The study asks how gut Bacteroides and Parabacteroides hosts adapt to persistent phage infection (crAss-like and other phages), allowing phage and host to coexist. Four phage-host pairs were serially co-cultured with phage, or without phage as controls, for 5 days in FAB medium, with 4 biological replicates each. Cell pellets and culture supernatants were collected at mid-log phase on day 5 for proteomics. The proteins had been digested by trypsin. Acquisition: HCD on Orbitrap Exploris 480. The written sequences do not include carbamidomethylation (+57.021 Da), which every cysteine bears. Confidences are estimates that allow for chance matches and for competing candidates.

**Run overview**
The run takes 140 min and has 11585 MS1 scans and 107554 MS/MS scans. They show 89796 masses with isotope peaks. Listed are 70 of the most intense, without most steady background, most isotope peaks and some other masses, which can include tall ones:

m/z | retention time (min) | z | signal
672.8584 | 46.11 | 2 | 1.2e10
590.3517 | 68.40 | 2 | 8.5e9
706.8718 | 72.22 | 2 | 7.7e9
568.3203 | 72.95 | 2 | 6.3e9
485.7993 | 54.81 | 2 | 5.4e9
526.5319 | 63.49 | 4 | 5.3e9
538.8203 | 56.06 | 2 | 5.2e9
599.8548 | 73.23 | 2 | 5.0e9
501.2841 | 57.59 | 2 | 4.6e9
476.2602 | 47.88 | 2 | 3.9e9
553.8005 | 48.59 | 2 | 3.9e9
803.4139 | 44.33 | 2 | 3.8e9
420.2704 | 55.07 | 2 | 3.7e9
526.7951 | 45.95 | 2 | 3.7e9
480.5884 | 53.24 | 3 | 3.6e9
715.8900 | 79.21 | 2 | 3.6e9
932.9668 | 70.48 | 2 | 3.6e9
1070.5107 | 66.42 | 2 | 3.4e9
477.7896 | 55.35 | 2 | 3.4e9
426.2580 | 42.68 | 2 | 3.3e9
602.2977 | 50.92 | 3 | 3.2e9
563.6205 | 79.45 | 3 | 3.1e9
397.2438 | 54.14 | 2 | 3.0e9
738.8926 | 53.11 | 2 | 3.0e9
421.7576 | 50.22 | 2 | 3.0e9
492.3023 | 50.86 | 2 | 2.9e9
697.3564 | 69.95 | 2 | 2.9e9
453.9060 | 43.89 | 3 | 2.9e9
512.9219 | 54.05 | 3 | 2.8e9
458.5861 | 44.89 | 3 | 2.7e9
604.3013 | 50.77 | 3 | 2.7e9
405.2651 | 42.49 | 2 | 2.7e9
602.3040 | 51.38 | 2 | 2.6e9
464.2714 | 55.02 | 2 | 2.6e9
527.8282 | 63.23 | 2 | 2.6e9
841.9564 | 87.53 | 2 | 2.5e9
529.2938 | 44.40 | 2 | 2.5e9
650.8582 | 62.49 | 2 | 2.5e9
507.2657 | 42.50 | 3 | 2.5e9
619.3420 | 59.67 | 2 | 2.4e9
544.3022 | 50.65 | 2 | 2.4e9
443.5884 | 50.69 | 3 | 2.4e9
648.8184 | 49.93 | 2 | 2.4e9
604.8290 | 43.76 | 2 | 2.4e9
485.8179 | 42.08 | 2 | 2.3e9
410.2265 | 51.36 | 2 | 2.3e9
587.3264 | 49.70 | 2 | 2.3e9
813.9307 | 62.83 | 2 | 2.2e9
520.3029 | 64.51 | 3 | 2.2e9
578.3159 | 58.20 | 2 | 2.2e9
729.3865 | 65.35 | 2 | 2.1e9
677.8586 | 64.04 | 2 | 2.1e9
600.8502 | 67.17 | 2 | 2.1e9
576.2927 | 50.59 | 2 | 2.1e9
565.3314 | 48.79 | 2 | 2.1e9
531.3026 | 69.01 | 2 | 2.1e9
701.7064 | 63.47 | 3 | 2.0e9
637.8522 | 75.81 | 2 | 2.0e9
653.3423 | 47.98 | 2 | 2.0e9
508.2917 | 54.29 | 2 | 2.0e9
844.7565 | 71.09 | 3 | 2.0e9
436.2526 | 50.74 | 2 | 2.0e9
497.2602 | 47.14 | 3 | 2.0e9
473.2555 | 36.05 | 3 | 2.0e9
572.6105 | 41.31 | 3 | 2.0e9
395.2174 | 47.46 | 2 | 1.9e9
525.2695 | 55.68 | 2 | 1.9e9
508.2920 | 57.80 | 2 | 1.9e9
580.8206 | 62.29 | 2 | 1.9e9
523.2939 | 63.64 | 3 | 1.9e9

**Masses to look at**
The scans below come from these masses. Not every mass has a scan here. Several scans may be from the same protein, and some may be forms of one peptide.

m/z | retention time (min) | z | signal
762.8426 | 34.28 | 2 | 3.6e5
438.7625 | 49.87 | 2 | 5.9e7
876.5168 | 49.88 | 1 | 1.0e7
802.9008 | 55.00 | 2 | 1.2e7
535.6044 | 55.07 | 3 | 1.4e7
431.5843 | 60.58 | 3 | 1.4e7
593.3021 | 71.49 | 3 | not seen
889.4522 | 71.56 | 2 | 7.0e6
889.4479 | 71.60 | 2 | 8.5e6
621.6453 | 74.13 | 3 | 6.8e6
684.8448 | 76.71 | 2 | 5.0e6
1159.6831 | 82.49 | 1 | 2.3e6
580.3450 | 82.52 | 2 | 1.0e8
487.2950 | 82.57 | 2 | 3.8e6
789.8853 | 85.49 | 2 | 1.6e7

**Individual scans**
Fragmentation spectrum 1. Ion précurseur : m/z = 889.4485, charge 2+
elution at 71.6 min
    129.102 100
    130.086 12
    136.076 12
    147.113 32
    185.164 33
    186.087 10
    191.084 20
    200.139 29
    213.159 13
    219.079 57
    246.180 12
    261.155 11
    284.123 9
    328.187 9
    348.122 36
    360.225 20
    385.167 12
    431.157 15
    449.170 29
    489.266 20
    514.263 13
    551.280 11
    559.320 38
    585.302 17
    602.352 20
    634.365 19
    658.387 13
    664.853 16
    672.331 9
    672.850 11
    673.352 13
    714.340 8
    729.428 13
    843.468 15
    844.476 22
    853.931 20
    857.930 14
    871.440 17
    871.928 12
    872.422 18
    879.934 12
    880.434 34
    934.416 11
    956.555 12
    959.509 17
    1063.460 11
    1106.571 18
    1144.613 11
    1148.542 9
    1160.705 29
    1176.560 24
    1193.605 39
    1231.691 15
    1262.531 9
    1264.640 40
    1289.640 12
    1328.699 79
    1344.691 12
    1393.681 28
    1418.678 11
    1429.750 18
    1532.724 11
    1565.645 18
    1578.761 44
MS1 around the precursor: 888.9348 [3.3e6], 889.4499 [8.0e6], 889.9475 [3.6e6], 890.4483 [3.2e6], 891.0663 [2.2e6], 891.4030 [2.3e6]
Fragment matches:
- 129.10: y1-H2O
- 1578.76: y14
- 1264.64: y11
- 1193.61: y10
- 147.11: y1
- 200.14: b2
- 1393.68: y12
- 1176.56: b11
- 844.48: y7
- 602.35: y5
- 853.93: y15^2
- 489.27: y4
- 360.23: y3
- 1106.57: y9
- 959.51: y8
- 585.30: b6
- 514.26: b5
- 130.09: y1-NH3
- 246.18: y2
- 1289.64: b12
- 934.42: b9
- 1418.68: b13
- 1063.46: b10
- 1532.72: b14
- 672.33: b7
Proposed peptide: AKGQEASFDEILENVK (99%)
Likely interfering peptide: M(ox)AETPSGMLNAVGLQNK [z=2] - b2 219.08, y2 261.16, b3 348.12, b4 449.17, y5 559.32, y6 658.39, y7 729.43, y8 843.47, y9 956.56, y11 1144.61, y13 1328.70, y14 1429.75

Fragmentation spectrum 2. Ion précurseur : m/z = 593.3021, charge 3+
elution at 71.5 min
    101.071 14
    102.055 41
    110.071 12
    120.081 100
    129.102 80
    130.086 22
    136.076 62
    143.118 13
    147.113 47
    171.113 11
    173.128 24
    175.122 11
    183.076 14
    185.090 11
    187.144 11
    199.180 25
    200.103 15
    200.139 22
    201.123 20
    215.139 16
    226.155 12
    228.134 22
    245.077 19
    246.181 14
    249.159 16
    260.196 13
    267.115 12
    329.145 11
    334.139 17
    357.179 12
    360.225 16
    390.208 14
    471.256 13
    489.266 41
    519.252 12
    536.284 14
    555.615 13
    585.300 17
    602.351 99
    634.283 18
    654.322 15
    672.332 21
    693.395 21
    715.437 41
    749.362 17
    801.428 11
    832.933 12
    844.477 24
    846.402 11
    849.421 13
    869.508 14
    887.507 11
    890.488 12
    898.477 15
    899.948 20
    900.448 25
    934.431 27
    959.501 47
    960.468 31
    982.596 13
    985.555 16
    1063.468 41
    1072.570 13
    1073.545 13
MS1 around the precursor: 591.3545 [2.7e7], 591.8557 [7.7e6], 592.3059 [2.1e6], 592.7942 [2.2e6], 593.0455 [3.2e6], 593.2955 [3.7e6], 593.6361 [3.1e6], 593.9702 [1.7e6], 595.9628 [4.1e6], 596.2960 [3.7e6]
The same neutral mass as scan 1, at another charge and at about the same time. Shared peaks include that scan's b10, y1, y2, y3, y4, y5, y7 and y8.
Fragment matches:
- 120.08: b3-H2O^2
- 602.35: y5
- 129.10: y1-H2O
- 959.50: y8
- 147.11: y1
- 102.06: imm E
- 489.27: y4
- 1063.47: b10
- 715.44: y6
- 934.43: b9
- 844.48: y7
- 130.09: y1-NH3
- 200.14: b2
- 672.33: b7
- 245.08: DE internal
- 585.30: b6
- 360.23: y3
- 654.32: b7-H2O
- 246.18: y2
- 101.07: imm Q
- 471.26: y4-H2O
- 357.18: LEN internal
- 329.15: QEA internal
Proposed peptide: AKGQEASFDEILENVK (99%)

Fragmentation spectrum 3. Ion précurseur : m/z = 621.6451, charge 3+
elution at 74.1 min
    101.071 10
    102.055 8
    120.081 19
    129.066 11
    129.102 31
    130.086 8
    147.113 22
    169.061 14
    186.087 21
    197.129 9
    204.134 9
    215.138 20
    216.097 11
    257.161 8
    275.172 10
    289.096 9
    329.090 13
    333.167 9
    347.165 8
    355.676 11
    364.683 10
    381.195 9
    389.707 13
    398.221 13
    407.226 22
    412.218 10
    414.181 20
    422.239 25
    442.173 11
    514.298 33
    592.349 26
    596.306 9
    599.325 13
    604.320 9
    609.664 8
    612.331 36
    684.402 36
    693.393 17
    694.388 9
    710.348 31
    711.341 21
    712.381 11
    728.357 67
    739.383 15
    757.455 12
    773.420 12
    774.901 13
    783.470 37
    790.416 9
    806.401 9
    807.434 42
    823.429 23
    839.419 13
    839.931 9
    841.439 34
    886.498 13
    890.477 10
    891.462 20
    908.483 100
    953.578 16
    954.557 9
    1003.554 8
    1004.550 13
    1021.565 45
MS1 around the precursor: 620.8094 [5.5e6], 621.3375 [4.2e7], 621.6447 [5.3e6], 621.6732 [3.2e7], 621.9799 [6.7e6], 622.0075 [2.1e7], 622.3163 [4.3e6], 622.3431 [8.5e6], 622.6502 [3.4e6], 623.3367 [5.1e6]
Fragment matches:
- 186.09: b2
- 120.08: imm F
- 739.38: y12^2
- 169.06: b2-NH3
- 774.90: y13^2
- 839.42: y14^2
- 886.50: y7
- 773.42: y6
- 101.07: imm Q
- 102.06: imm E
- 257.16: y4-NH3^2
Proposed peptide: GQEASFDEILENVKQR (90%)
Likely interfering peptide: ELKDQNILTNTGLFQK [z=3] - y1 147.11, y2 275.17, y3 422.24, y6 693.39, b6 728.36, y7 807.43, b7 841.44, y8 908.48, y9 1021.57

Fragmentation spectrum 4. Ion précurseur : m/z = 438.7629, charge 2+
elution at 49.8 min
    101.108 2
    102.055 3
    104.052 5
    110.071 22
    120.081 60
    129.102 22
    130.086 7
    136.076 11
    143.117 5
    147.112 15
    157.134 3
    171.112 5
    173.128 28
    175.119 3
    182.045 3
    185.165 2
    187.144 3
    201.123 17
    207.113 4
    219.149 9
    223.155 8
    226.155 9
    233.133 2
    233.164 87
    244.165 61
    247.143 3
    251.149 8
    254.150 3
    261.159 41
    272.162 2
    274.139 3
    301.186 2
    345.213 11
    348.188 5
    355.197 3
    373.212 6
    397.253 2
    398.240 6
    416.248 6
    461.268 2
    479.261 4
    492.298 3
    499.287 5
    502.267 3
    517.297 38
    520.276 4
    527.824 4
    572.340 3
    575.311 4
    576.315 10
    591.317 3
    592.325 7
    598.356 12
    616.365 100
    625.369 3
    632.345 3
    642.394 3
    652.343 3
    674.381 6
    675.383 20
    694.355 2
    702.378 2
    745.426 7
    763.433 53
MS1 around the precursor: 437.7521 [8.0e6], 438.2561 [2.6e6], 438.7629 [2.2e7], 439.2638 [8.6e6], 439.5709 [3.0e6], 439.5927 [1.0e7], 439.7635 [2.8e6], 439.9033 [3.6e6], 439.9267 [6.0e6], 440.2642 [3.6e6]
Fragment matches:
- 616.37: y6
- 233.16: a2
- 244.17: y2
- 120.08: imm F
- 763.43: y7
- 261.16: b2
- 517.30: y5
- 173.13: VT-CO internal
- 129.10: y1-H2O
- 201.12: VT internal
- 147.11: y1
- 598.36: y6-H2O
- 345.21: y3
- 219.15: FV-CO internal
- 226.16: y2-H2O
- 130.09: y1-NH3
- 745.43: y7-H2O
- 373.21: y7-H2O^2
- 416.25: y4
- 398.24: y4-H2O
- 499.29: y5-H2O
- 348.19: FVT internal
- 247.14: FV internal
- 254.15: VTA-H2O internal
- 274.14: TAT internal
- 272.16: VTA internal
- 101.11: imm K
Proposed peptide: IFVTATPK (99%)

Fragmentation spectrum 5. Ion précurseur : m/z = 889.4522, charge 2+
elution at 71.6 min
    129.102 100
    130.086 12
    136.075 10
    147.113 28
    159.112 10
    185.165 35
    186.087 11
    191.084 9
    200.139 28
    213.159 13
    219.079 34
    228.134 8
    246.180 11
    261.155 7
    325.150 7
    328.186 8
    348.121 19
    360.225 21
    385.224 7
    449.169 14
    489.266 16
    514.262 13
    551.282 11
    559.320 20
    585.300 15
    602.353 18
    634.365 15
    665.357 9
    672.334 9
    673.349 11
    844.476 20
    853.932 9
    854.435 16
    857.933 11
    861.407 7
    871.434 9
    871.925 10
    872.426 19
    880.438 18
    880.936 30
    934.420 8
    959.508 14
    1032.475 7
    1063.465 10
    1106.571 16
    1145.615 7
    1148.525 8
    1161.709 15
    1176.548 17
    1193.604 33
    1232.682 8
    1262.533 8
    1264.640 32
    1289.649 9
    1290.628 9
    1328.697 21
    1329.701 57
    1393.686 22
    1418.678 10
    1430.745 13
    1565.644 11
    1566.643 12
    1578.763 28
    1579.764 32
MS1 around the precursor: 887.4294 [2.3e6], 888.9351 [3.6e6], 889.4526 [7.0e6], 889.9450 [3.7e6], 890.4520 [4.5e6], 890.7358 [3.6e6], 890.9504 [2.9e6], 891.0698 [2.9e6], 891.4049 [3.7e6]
The same neutral mass as scan 2, in a different charge state and at about the same time. Recurring here: that scan's b10, y1, y2, y3, y4, y5, y7 and y8.
Fragment matches:
- 129.10: y1-H2O
- 1193.60: y10
- 1579.76: y14+i
- 1264.64: y11
- 880.94: prec-NH3^2
- 147.11: y1
- 200.14: b2
- 1578.76: y14
- 1393.69: y12
- 360.23: y3
- 844.48: y7
- 880.44: prec-H2O^2
- 602.35: y5
- 1176.55: b11
- 489.27: y4
- 854.44: y15^2+i
- 1106.57: y9
- 585.30: b6
- 959.51: y8
- 514.26: b5
- 130.09: y1-NH3
- 186.09: GQ internal
- 246.18: y2
- 1063.47: b10
- 1418.68: b13
- 853.93: y15^2
- 1289.65: b12
- 672.33: b7
- 934.42: b9
- 385.22: b4
Proposed peptide: AKGQEASFDEILENVK (99%)
Likely interfering peptide: M(ox)AETPSGMLNAVGLQNK [z=2] - b2 219.08, y2 261.16, b3 348.12, b4 449.17, y5 559.32, y13 1328.70

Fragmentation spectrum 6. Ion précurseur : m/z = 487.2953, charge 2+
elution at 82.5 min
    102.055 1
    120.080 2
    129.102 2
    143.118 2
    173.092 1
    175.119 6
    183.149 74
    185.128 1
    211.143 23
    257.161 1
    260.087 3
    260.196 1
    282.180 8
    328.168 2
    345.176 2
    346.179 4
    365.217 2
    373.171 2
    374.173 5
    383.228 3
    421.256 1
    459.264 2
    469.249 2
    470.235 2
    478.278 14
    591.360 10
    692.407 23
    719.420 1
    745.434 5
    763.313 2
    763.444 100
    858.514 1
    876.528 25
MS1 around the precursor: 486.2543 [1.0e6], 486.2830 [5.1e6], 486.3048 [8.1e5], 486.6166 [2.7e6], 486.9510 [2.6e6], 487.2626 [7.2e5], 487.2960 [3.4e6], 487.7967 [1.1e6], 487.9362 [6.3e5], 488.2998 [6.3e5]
Fragment matches:
- 763.44: y7
- 183.15: a2
- 876.53: y8
- 211.14: b2
- 692.41: y6
- 478.28: y4
- 591.36: y5
- 282.18: b3
- 175.12: y1
- 745.43: y7-H2O
- 383.23: b4
- 365.22: b4-H2O
- 120.08: imm F
- 257.16: y2-NH3
- 858.51: y8-H2O
- 173.09: AT internal
- 421.26: y3
- 185.13: IA internal
Proposed peptide: PIATLGFVR (99%)

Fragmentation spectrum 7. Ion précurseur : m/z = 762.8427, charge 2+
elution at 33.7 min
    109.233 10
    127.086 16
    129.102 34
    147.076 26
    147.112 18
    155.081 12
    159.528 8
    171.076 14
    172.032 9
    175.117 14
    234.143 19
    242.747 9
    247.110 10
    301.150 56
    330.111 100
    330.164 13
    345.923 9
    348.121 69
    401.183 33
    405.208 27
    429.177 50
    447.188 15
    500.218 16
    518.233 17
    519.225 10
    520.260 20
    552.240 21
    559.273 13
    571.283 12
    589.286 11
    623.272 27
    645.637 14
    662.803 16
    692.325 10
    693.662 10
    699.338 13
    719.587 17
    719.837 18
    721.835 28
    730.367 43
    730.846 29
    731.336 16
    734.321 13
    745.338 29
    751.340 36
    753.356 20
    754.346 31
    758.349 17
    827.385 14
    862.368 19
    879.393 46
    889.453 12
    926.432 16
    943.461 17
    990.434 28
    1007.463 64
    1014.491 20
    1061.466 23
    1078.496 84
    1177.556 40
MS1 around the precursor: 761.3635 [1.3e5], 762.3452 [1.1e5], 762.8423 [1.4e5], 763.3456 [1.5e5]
Fragment matches:
- 330.11: b3-H2O
- 1078.50: y10
- 348.12: b3
- 1007.46: y9
- 429.18: b4-H2O
- 879.39: y8
- 1177.56: y11
- 751.34: y7
- 129.10: y1-H2O
- 730.85: prec-CH4SO^2
- 990.43: y9-NH3
- 405.21: y4
- 623.27: y6
- 1061.47: y10-NH3
- 552.24: y5
- 1014.49: y10-CH4SO
- 862.37: y8-NH3
- 234.14: y2
- 147.11: y1
- 518.23: b5
- 943.46: y9-CH4SO
- 500.22: b5-H2O
- 662.80: y12^2
- 447.19: b4
- 734.32: y7-NH3
- 589.29: y11^2
- 247.11: M(ox)V internal
Proposed peptide: EAM(ox)VAQQQAM(ox)GNSK (99%)

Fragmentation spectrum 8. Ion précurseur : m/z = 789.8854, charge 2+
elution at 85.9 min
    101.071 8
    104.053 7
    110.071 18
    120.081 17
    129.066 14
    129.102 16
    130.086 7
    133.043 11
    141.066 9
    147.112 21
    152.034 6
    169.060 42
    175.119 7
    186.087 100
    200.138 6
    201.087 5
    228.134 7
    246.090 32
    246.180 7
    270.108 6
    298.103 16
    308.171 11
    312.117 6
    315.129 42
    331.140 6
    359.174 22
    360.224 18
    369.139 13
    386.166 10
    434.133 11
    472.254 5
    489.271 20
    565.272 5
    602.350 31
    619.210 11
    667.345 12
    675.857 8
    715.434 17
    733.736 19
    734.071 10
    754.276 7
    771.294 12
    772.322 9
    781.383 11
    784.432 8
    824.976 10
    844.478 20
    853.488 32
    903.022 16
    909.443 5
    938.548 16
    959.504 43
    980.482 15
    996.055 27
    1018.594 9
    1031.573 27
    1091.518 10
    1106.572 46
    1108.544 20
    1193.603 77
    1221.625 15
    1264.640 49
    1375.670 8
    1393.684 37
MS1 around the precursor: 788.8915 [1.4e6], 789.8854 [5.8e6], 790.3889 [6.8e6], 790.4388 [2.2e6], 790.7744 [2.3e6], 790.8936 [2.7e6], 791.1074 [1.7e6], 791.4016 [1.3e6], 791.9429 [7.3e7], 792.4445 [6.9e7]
Relative to scan 1, this peptide measures about 199.13 Da lighter. The peaks in common include that scan's y4, y5, y7, y8, y9, y10, y11 and y12. Shifted by that mass: scan 1's b5 to 315.13 (b3 here), b6 to 386.17 (b4 here).
Fragment matches:
- 186.09: b2
- 1193.60: y10
- 1264.64: y11
- 1106.57: y9
- 959.50: y8
- 169.06: b2-NH3
- 315.13: b3
- 1393.68: y12
- 602.35: y5
- 147.11: y1
- 844.48: y7
- 489.27: y4
- 360.22: y3
- 715.43: y6
- 120.08: imm F
- 298.10: b3-NH3
- 129.10: y1-H2O
- 369.14: b4-NH3
- 386.17: b4
- 1375.67: y12-H2O
- 101.07: imm Q
- 130.09: y1-NH3
- 246.18: y2
- 201.09: EA internal
Proposed peptide: GQEASFDEILENVK (99%)

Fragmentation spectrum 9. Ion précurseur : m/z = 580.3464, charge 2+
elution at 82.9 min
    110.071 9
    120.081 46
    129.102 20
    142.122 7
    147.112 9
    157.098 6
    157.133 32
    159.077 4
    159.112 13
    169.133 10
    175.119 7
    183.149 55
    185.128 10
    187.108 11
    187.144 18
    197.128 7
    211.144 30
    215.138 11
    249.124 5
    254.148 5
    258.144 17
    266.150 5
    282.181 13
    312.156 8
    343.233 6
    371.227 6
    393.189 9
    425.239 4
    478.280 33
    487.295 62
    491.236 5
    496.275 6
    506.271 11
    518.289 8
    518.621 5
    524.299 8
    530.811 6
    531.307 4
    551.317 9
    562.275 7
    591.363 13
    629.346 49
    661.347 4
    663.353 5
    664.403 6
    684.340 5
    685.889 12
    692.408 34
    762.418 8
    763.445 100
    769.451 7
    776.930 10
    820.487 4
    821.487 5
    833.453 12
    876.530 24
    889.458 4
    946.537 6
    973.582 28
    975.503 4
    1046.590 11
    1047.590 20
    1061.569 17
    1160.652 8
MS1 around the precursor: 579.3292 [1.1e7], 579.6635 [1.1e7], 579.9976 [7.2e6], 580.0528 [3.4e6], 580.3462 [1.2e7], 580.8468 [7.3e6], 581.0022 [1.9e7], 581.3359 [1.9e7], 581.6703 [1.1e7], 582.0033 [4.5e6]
Compared with scan 6, this peptide measures about 186.10 Da heavier. The peaks in common include scan 6's y1, y4, y5, y6, y7 and y8.
Fragment matches:
- 763.45: y7
- 487.30: y9^2
- 183.15: PI-CO internal
- 120.08: imm F
- 692.41: y6
- 478.28: y4
- 157.13: IA-CO internal
- 211.14: PI internal
- 973.58: y9
- 876.53: y8
- 591.36: y5
- 282.18: PIA internal
- 159.11: a2
- 187.11: b2
- 185.13: IA internal
- 551.32: b6-H2O
- 175.12: y1
- 664.40: b7-H2O
- 530.81: y10^2
- 266.15: b3-H2O
Proposed peptide: VSPIATLGFVR (99%)
Likely interfering peptide: ITGVIPVDLAVEQMKK [z=3] - y1 147.11, b2 215.14, b4 371.23, y5 663.35, y6 762.42, y7 833.45, y8 946.54, y9 1061.57

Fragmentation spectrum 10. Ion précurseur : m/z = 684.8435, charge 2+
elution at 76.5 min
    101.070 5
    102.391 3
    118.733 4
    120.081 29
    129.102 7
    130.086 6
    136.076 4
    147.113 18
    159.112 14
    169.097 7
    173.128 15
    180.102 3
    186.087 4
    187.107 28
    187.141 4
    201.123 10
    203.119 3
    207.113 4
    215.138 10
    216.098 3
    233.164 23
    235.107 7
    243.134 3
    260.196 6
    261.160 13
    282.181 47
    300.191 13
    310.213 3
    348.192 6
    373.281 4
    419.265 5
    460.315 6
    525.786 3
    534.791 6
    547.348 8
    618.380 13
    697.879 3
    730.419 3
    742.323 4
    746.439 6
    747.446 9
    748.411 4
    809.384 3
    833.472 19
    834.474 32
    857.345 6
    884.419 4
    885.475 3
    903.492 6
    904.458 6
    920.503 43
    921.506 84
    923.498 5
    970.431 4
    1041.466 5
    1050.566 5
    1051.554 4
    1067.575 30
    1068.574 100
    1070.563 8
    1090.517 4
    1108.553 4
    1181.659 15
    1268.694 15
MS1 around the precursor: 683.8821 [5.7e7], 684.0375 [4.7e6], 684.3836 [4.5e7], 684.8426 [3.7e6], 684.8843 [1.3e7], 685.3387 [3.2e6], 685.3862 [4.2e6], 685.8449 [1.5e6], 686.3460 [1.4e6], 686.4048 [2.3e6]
Fragment matches:
- 120.08: imm F
- 187.11: y2-NH3
- 147.11: y1
- 215.14: b2
- 129.10: y1-H2O
- 857.35: y8
- 130.09: y1-NH3
- 1041.47: y10
- 742.32: y7
- 970.43: y9
- 310.21: b3-H2O
Proposed peptide: ITIAIDGFSSCGK (99%)
Likely interfering peptide: VSIFSSQASSLIK [z=2] - y2 260.20, b3 300.19, y3 373.28, y4 460.32, y5 547.35, y6 618.38, y7 746.44, y8 833.47, y9 920.50, y10 1067.58

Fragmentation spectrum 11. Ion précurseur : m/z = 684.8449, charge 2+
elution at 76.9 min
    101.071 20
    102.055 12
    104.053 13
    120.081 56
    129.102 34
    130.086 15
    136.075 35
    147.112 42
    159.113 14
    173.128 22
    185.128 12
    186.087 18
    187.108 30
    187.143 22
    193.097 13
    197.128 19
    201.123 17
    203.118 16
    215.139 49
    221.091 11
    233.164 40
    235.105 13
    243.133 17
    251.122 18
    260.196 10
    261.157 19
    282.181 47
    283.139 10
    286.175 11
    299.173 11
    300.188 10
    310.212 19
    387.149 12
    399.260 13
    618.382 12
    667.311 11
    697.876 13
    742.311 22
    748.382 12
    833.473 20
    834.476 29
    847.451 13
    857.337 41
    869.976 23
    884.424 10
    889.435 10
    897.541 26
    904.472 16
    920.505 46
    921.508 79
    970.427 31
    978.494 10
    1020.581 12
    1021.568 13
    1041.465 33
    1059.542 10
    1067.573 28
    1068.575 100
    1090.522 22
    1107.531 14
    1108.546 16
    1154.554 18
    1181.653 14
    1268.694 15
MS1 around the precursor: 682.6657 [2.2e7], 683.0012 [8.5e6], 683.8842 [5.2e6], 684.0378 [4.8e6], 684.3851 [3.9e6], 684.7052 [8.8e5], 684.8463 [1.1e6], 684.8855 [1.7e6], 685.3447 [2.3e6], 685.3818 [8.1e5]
The same precursor as scan 10 and at about the same time. Shared peaks include scan 10's b2, y1, y7, y8, y9 and y10.
Fragment matches:
- 120.08: imm F
- 215.14: b2
- 147.11: y1
- 857.34: y8
- 129.10: y1-H2O
- 1041.47: y10
- 970.43: y9
- 187.11: y2-NH3
- 187.14: a2
- 742.31: y7
- 310.21: b3-H2O
- 197.13: b2-H2O
- 1154.55: y11
- 130.09: y1-NH3
- 399.26: b4
- 286.18: TIA internal
Proposed peptide: ITIAIDGFSSCGK (99%)
Likely interfering peptide: VSIFSSQASSLIK [z=2] - y2 260.20, b3 300.19, y6 618.38, y8 833.47, y9 920.51, y10 1067.57

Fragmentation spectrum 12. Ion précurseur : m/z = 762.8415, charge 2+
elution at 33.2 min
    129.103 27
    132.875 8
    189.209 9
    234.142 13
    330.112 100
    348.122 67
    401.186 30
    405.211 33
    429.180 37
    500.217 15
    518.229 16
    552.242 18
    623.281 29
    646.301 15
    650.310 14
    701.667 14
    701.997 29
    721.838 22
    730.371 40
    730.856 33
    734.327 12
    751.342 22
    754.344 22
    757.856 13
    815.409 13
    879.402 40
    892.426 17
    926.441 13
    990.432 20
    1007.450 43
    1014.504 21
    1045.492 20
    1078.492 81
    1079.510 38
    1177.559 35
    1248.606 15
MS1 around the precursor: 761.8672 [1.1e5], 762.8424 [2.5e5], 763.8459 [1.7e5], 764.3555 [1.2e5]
The same precursor as scan 7. Shared peaks include that scan's y4, y5, y6, y7, y8, y9, y10 and y11.
Fragment matches:
- 330.11: b3-H2O
- 1078.49: y10
- 348.12: b3
- 1007.45: y9
- 879.40: y8
- 429.18: b4-H2O
- 1177.56: y11
- 405.21: y4
- 623.28: y6
- 129.10: y1-H2O
- 751.34: y7
- 754.34: prec-NH3^2
- 990.43: y9-NH3
- 552.24: y5
- 518.23: b5
- 500.22: b5-H2O
- 234.14: y2
- 734.33: y7-NH3
Proposed peptide: EAM(ox)VAQQQAM(ox)GNSK (99%)

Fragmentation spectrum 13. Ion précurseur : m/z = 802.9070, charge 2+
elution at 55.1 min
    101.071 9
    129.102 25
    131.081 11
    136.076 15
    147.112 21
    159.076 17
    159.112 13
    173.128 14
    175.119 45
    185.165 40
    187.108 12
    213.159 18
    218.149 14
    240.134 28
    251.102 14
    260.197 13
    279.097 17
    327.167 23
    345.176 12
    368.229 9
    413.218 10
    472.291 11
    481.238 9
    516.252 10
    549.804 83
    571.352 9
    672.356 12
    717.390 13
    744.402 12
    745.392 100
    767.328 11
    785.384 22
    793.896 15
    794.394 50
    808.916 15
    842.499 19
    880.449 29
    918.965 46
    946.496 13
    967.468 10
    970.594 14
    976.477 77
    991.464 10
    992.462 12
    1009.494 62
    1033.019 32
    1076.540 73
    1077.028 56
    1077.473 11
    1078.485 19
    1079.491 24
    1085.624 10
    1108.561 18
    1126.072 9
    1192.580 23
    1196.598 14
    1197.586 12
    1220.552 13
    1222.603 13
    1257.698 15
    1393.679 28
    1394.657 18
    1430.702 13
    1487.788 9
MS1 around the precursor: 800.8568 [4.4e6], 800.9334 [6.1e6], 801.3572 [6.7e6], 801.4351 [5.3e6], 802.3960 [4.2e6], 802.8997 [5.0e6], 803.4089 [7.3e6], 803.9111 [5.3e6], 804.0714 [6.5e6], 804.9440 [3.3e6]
Fragment matches:
- 745.39: y12^2
- 549.80: y9^2
- 794.39: prec-NH3^2
- 175.12: y1
- 279.10: b2
- 793.90: prec-H2O^2
- 136.08: imm Y
- 251.10: a2
- 1196.60: y10-NH3
- 1220.55: b10
- 1430.70: b12
- 472.29: y4
- 368.23: y3-NH3
- 101.07: imm Q
- 571.35: y5
Proposed peptide: DYIDQNREVSPLR (99%)
Likely interfering peptide: ASVSIDGYETETADKPKVEEIK [z=3] - y1 147.11, b2 159.08, y2 260.20, b4 345.18, y7 842.50, y8 970.59, y9 1085.62, y11 1257.70, y13 1487.79

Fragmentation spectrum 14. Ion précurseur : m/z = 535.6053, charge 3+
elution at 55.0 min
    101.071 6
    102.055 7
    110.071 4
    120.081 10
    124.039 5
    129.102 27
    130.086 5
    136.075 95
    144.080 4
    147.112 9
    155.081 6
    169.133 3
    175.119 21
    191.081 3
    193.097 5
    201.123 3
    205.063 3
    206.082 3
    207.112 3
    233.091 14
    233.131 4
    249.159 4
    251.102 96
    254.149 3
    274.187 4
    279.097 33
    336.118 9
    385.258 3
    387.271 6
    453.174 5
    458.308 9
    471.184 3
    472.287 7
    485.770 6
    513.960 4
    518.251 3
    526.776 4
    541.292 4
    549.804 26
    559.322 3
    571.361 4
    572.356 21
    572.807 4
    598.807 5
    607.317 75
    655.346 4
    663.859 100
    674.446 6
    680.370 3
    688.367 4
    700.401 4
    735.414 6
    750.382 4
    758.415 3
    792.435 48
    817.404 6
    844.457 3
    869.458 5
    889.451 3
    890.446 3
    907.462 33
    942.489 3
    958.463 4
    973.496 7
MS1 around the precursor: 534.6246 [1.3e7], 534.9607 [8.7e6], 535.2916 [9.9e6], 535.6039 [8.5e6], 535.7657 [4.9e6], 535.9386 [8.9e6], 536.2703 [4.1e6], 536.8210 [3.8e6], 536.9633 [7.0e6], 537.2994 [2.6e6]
The same neutral mass as scan 13, in a different charge state and at about the same time. The peaks in common include that scan's b2, y1, y4, y5 and y9^2.
Fragment matches:
- 663.86: y11^2
- 251.10: a2
- 136.08: imm Y
- 607.32: y10^2
- 279.10: b2
- 549.80: y9^2
- 175.12: y1
- 472.29: y4
- 102.06: imm E
- 101.07: imm Q
- 485.77: y8^2
- 598.81: y10-NH3^2
- 700.40: y6
- 655.35: y11-NH3^2
- 541.29: y9-NH3^2
- 571.36: y5
- 385.26: y3
Proposed peptide: DYIDQNREVSPLR (99%)

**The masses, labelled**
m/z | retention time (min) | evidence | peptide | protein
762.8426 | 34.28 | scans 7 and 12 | EAM(ox)VAQQQAM(ox)GNSK | cmk
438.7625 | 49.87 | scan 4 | IFVTATPK | cmk
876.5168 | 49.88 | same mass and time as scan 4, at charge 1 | IFVTATPK | cmk
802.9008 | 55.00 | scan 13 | DYIDQNREVSPLR | cmk
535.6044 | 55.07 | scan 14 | DYIDQNREVSPLR | cmk
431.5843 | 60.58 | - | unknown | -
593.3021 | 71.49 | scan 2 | AKGQEASFDEILENVK | cmk
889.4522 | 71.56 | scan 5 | AKGQEASFDEILENVK | cmk
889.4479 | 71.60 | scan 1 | AKGQEASFDEILENVK | cmk
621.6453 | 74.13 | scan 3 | GQEASFDEILENVKQR | cmk
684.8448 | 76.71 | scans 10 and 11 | ITIAIDGFSSCGK | cmk
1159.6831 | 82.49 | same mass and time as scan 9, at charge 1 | VSPIATLGFVR | cmk
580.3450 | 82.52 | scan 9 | VSPIATLGFVR | cmk
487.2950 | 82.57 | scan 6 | PIATLGFVR | cmk
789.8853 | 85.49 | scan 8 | GQEASFDEILENVK | cmk

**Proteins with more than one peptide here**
- Scans 1, 2, 3, 4, 5, 6, 7, 8, 9, 10, 11, 12, 13 and 14: 9 peptides of Cytidylate kinase (cmk, A0AAQ0LKR5, Bacteroides intestinalis). These scans cover residues 4-16, 103-127, 148-155 and 167-197 of its 229 residues.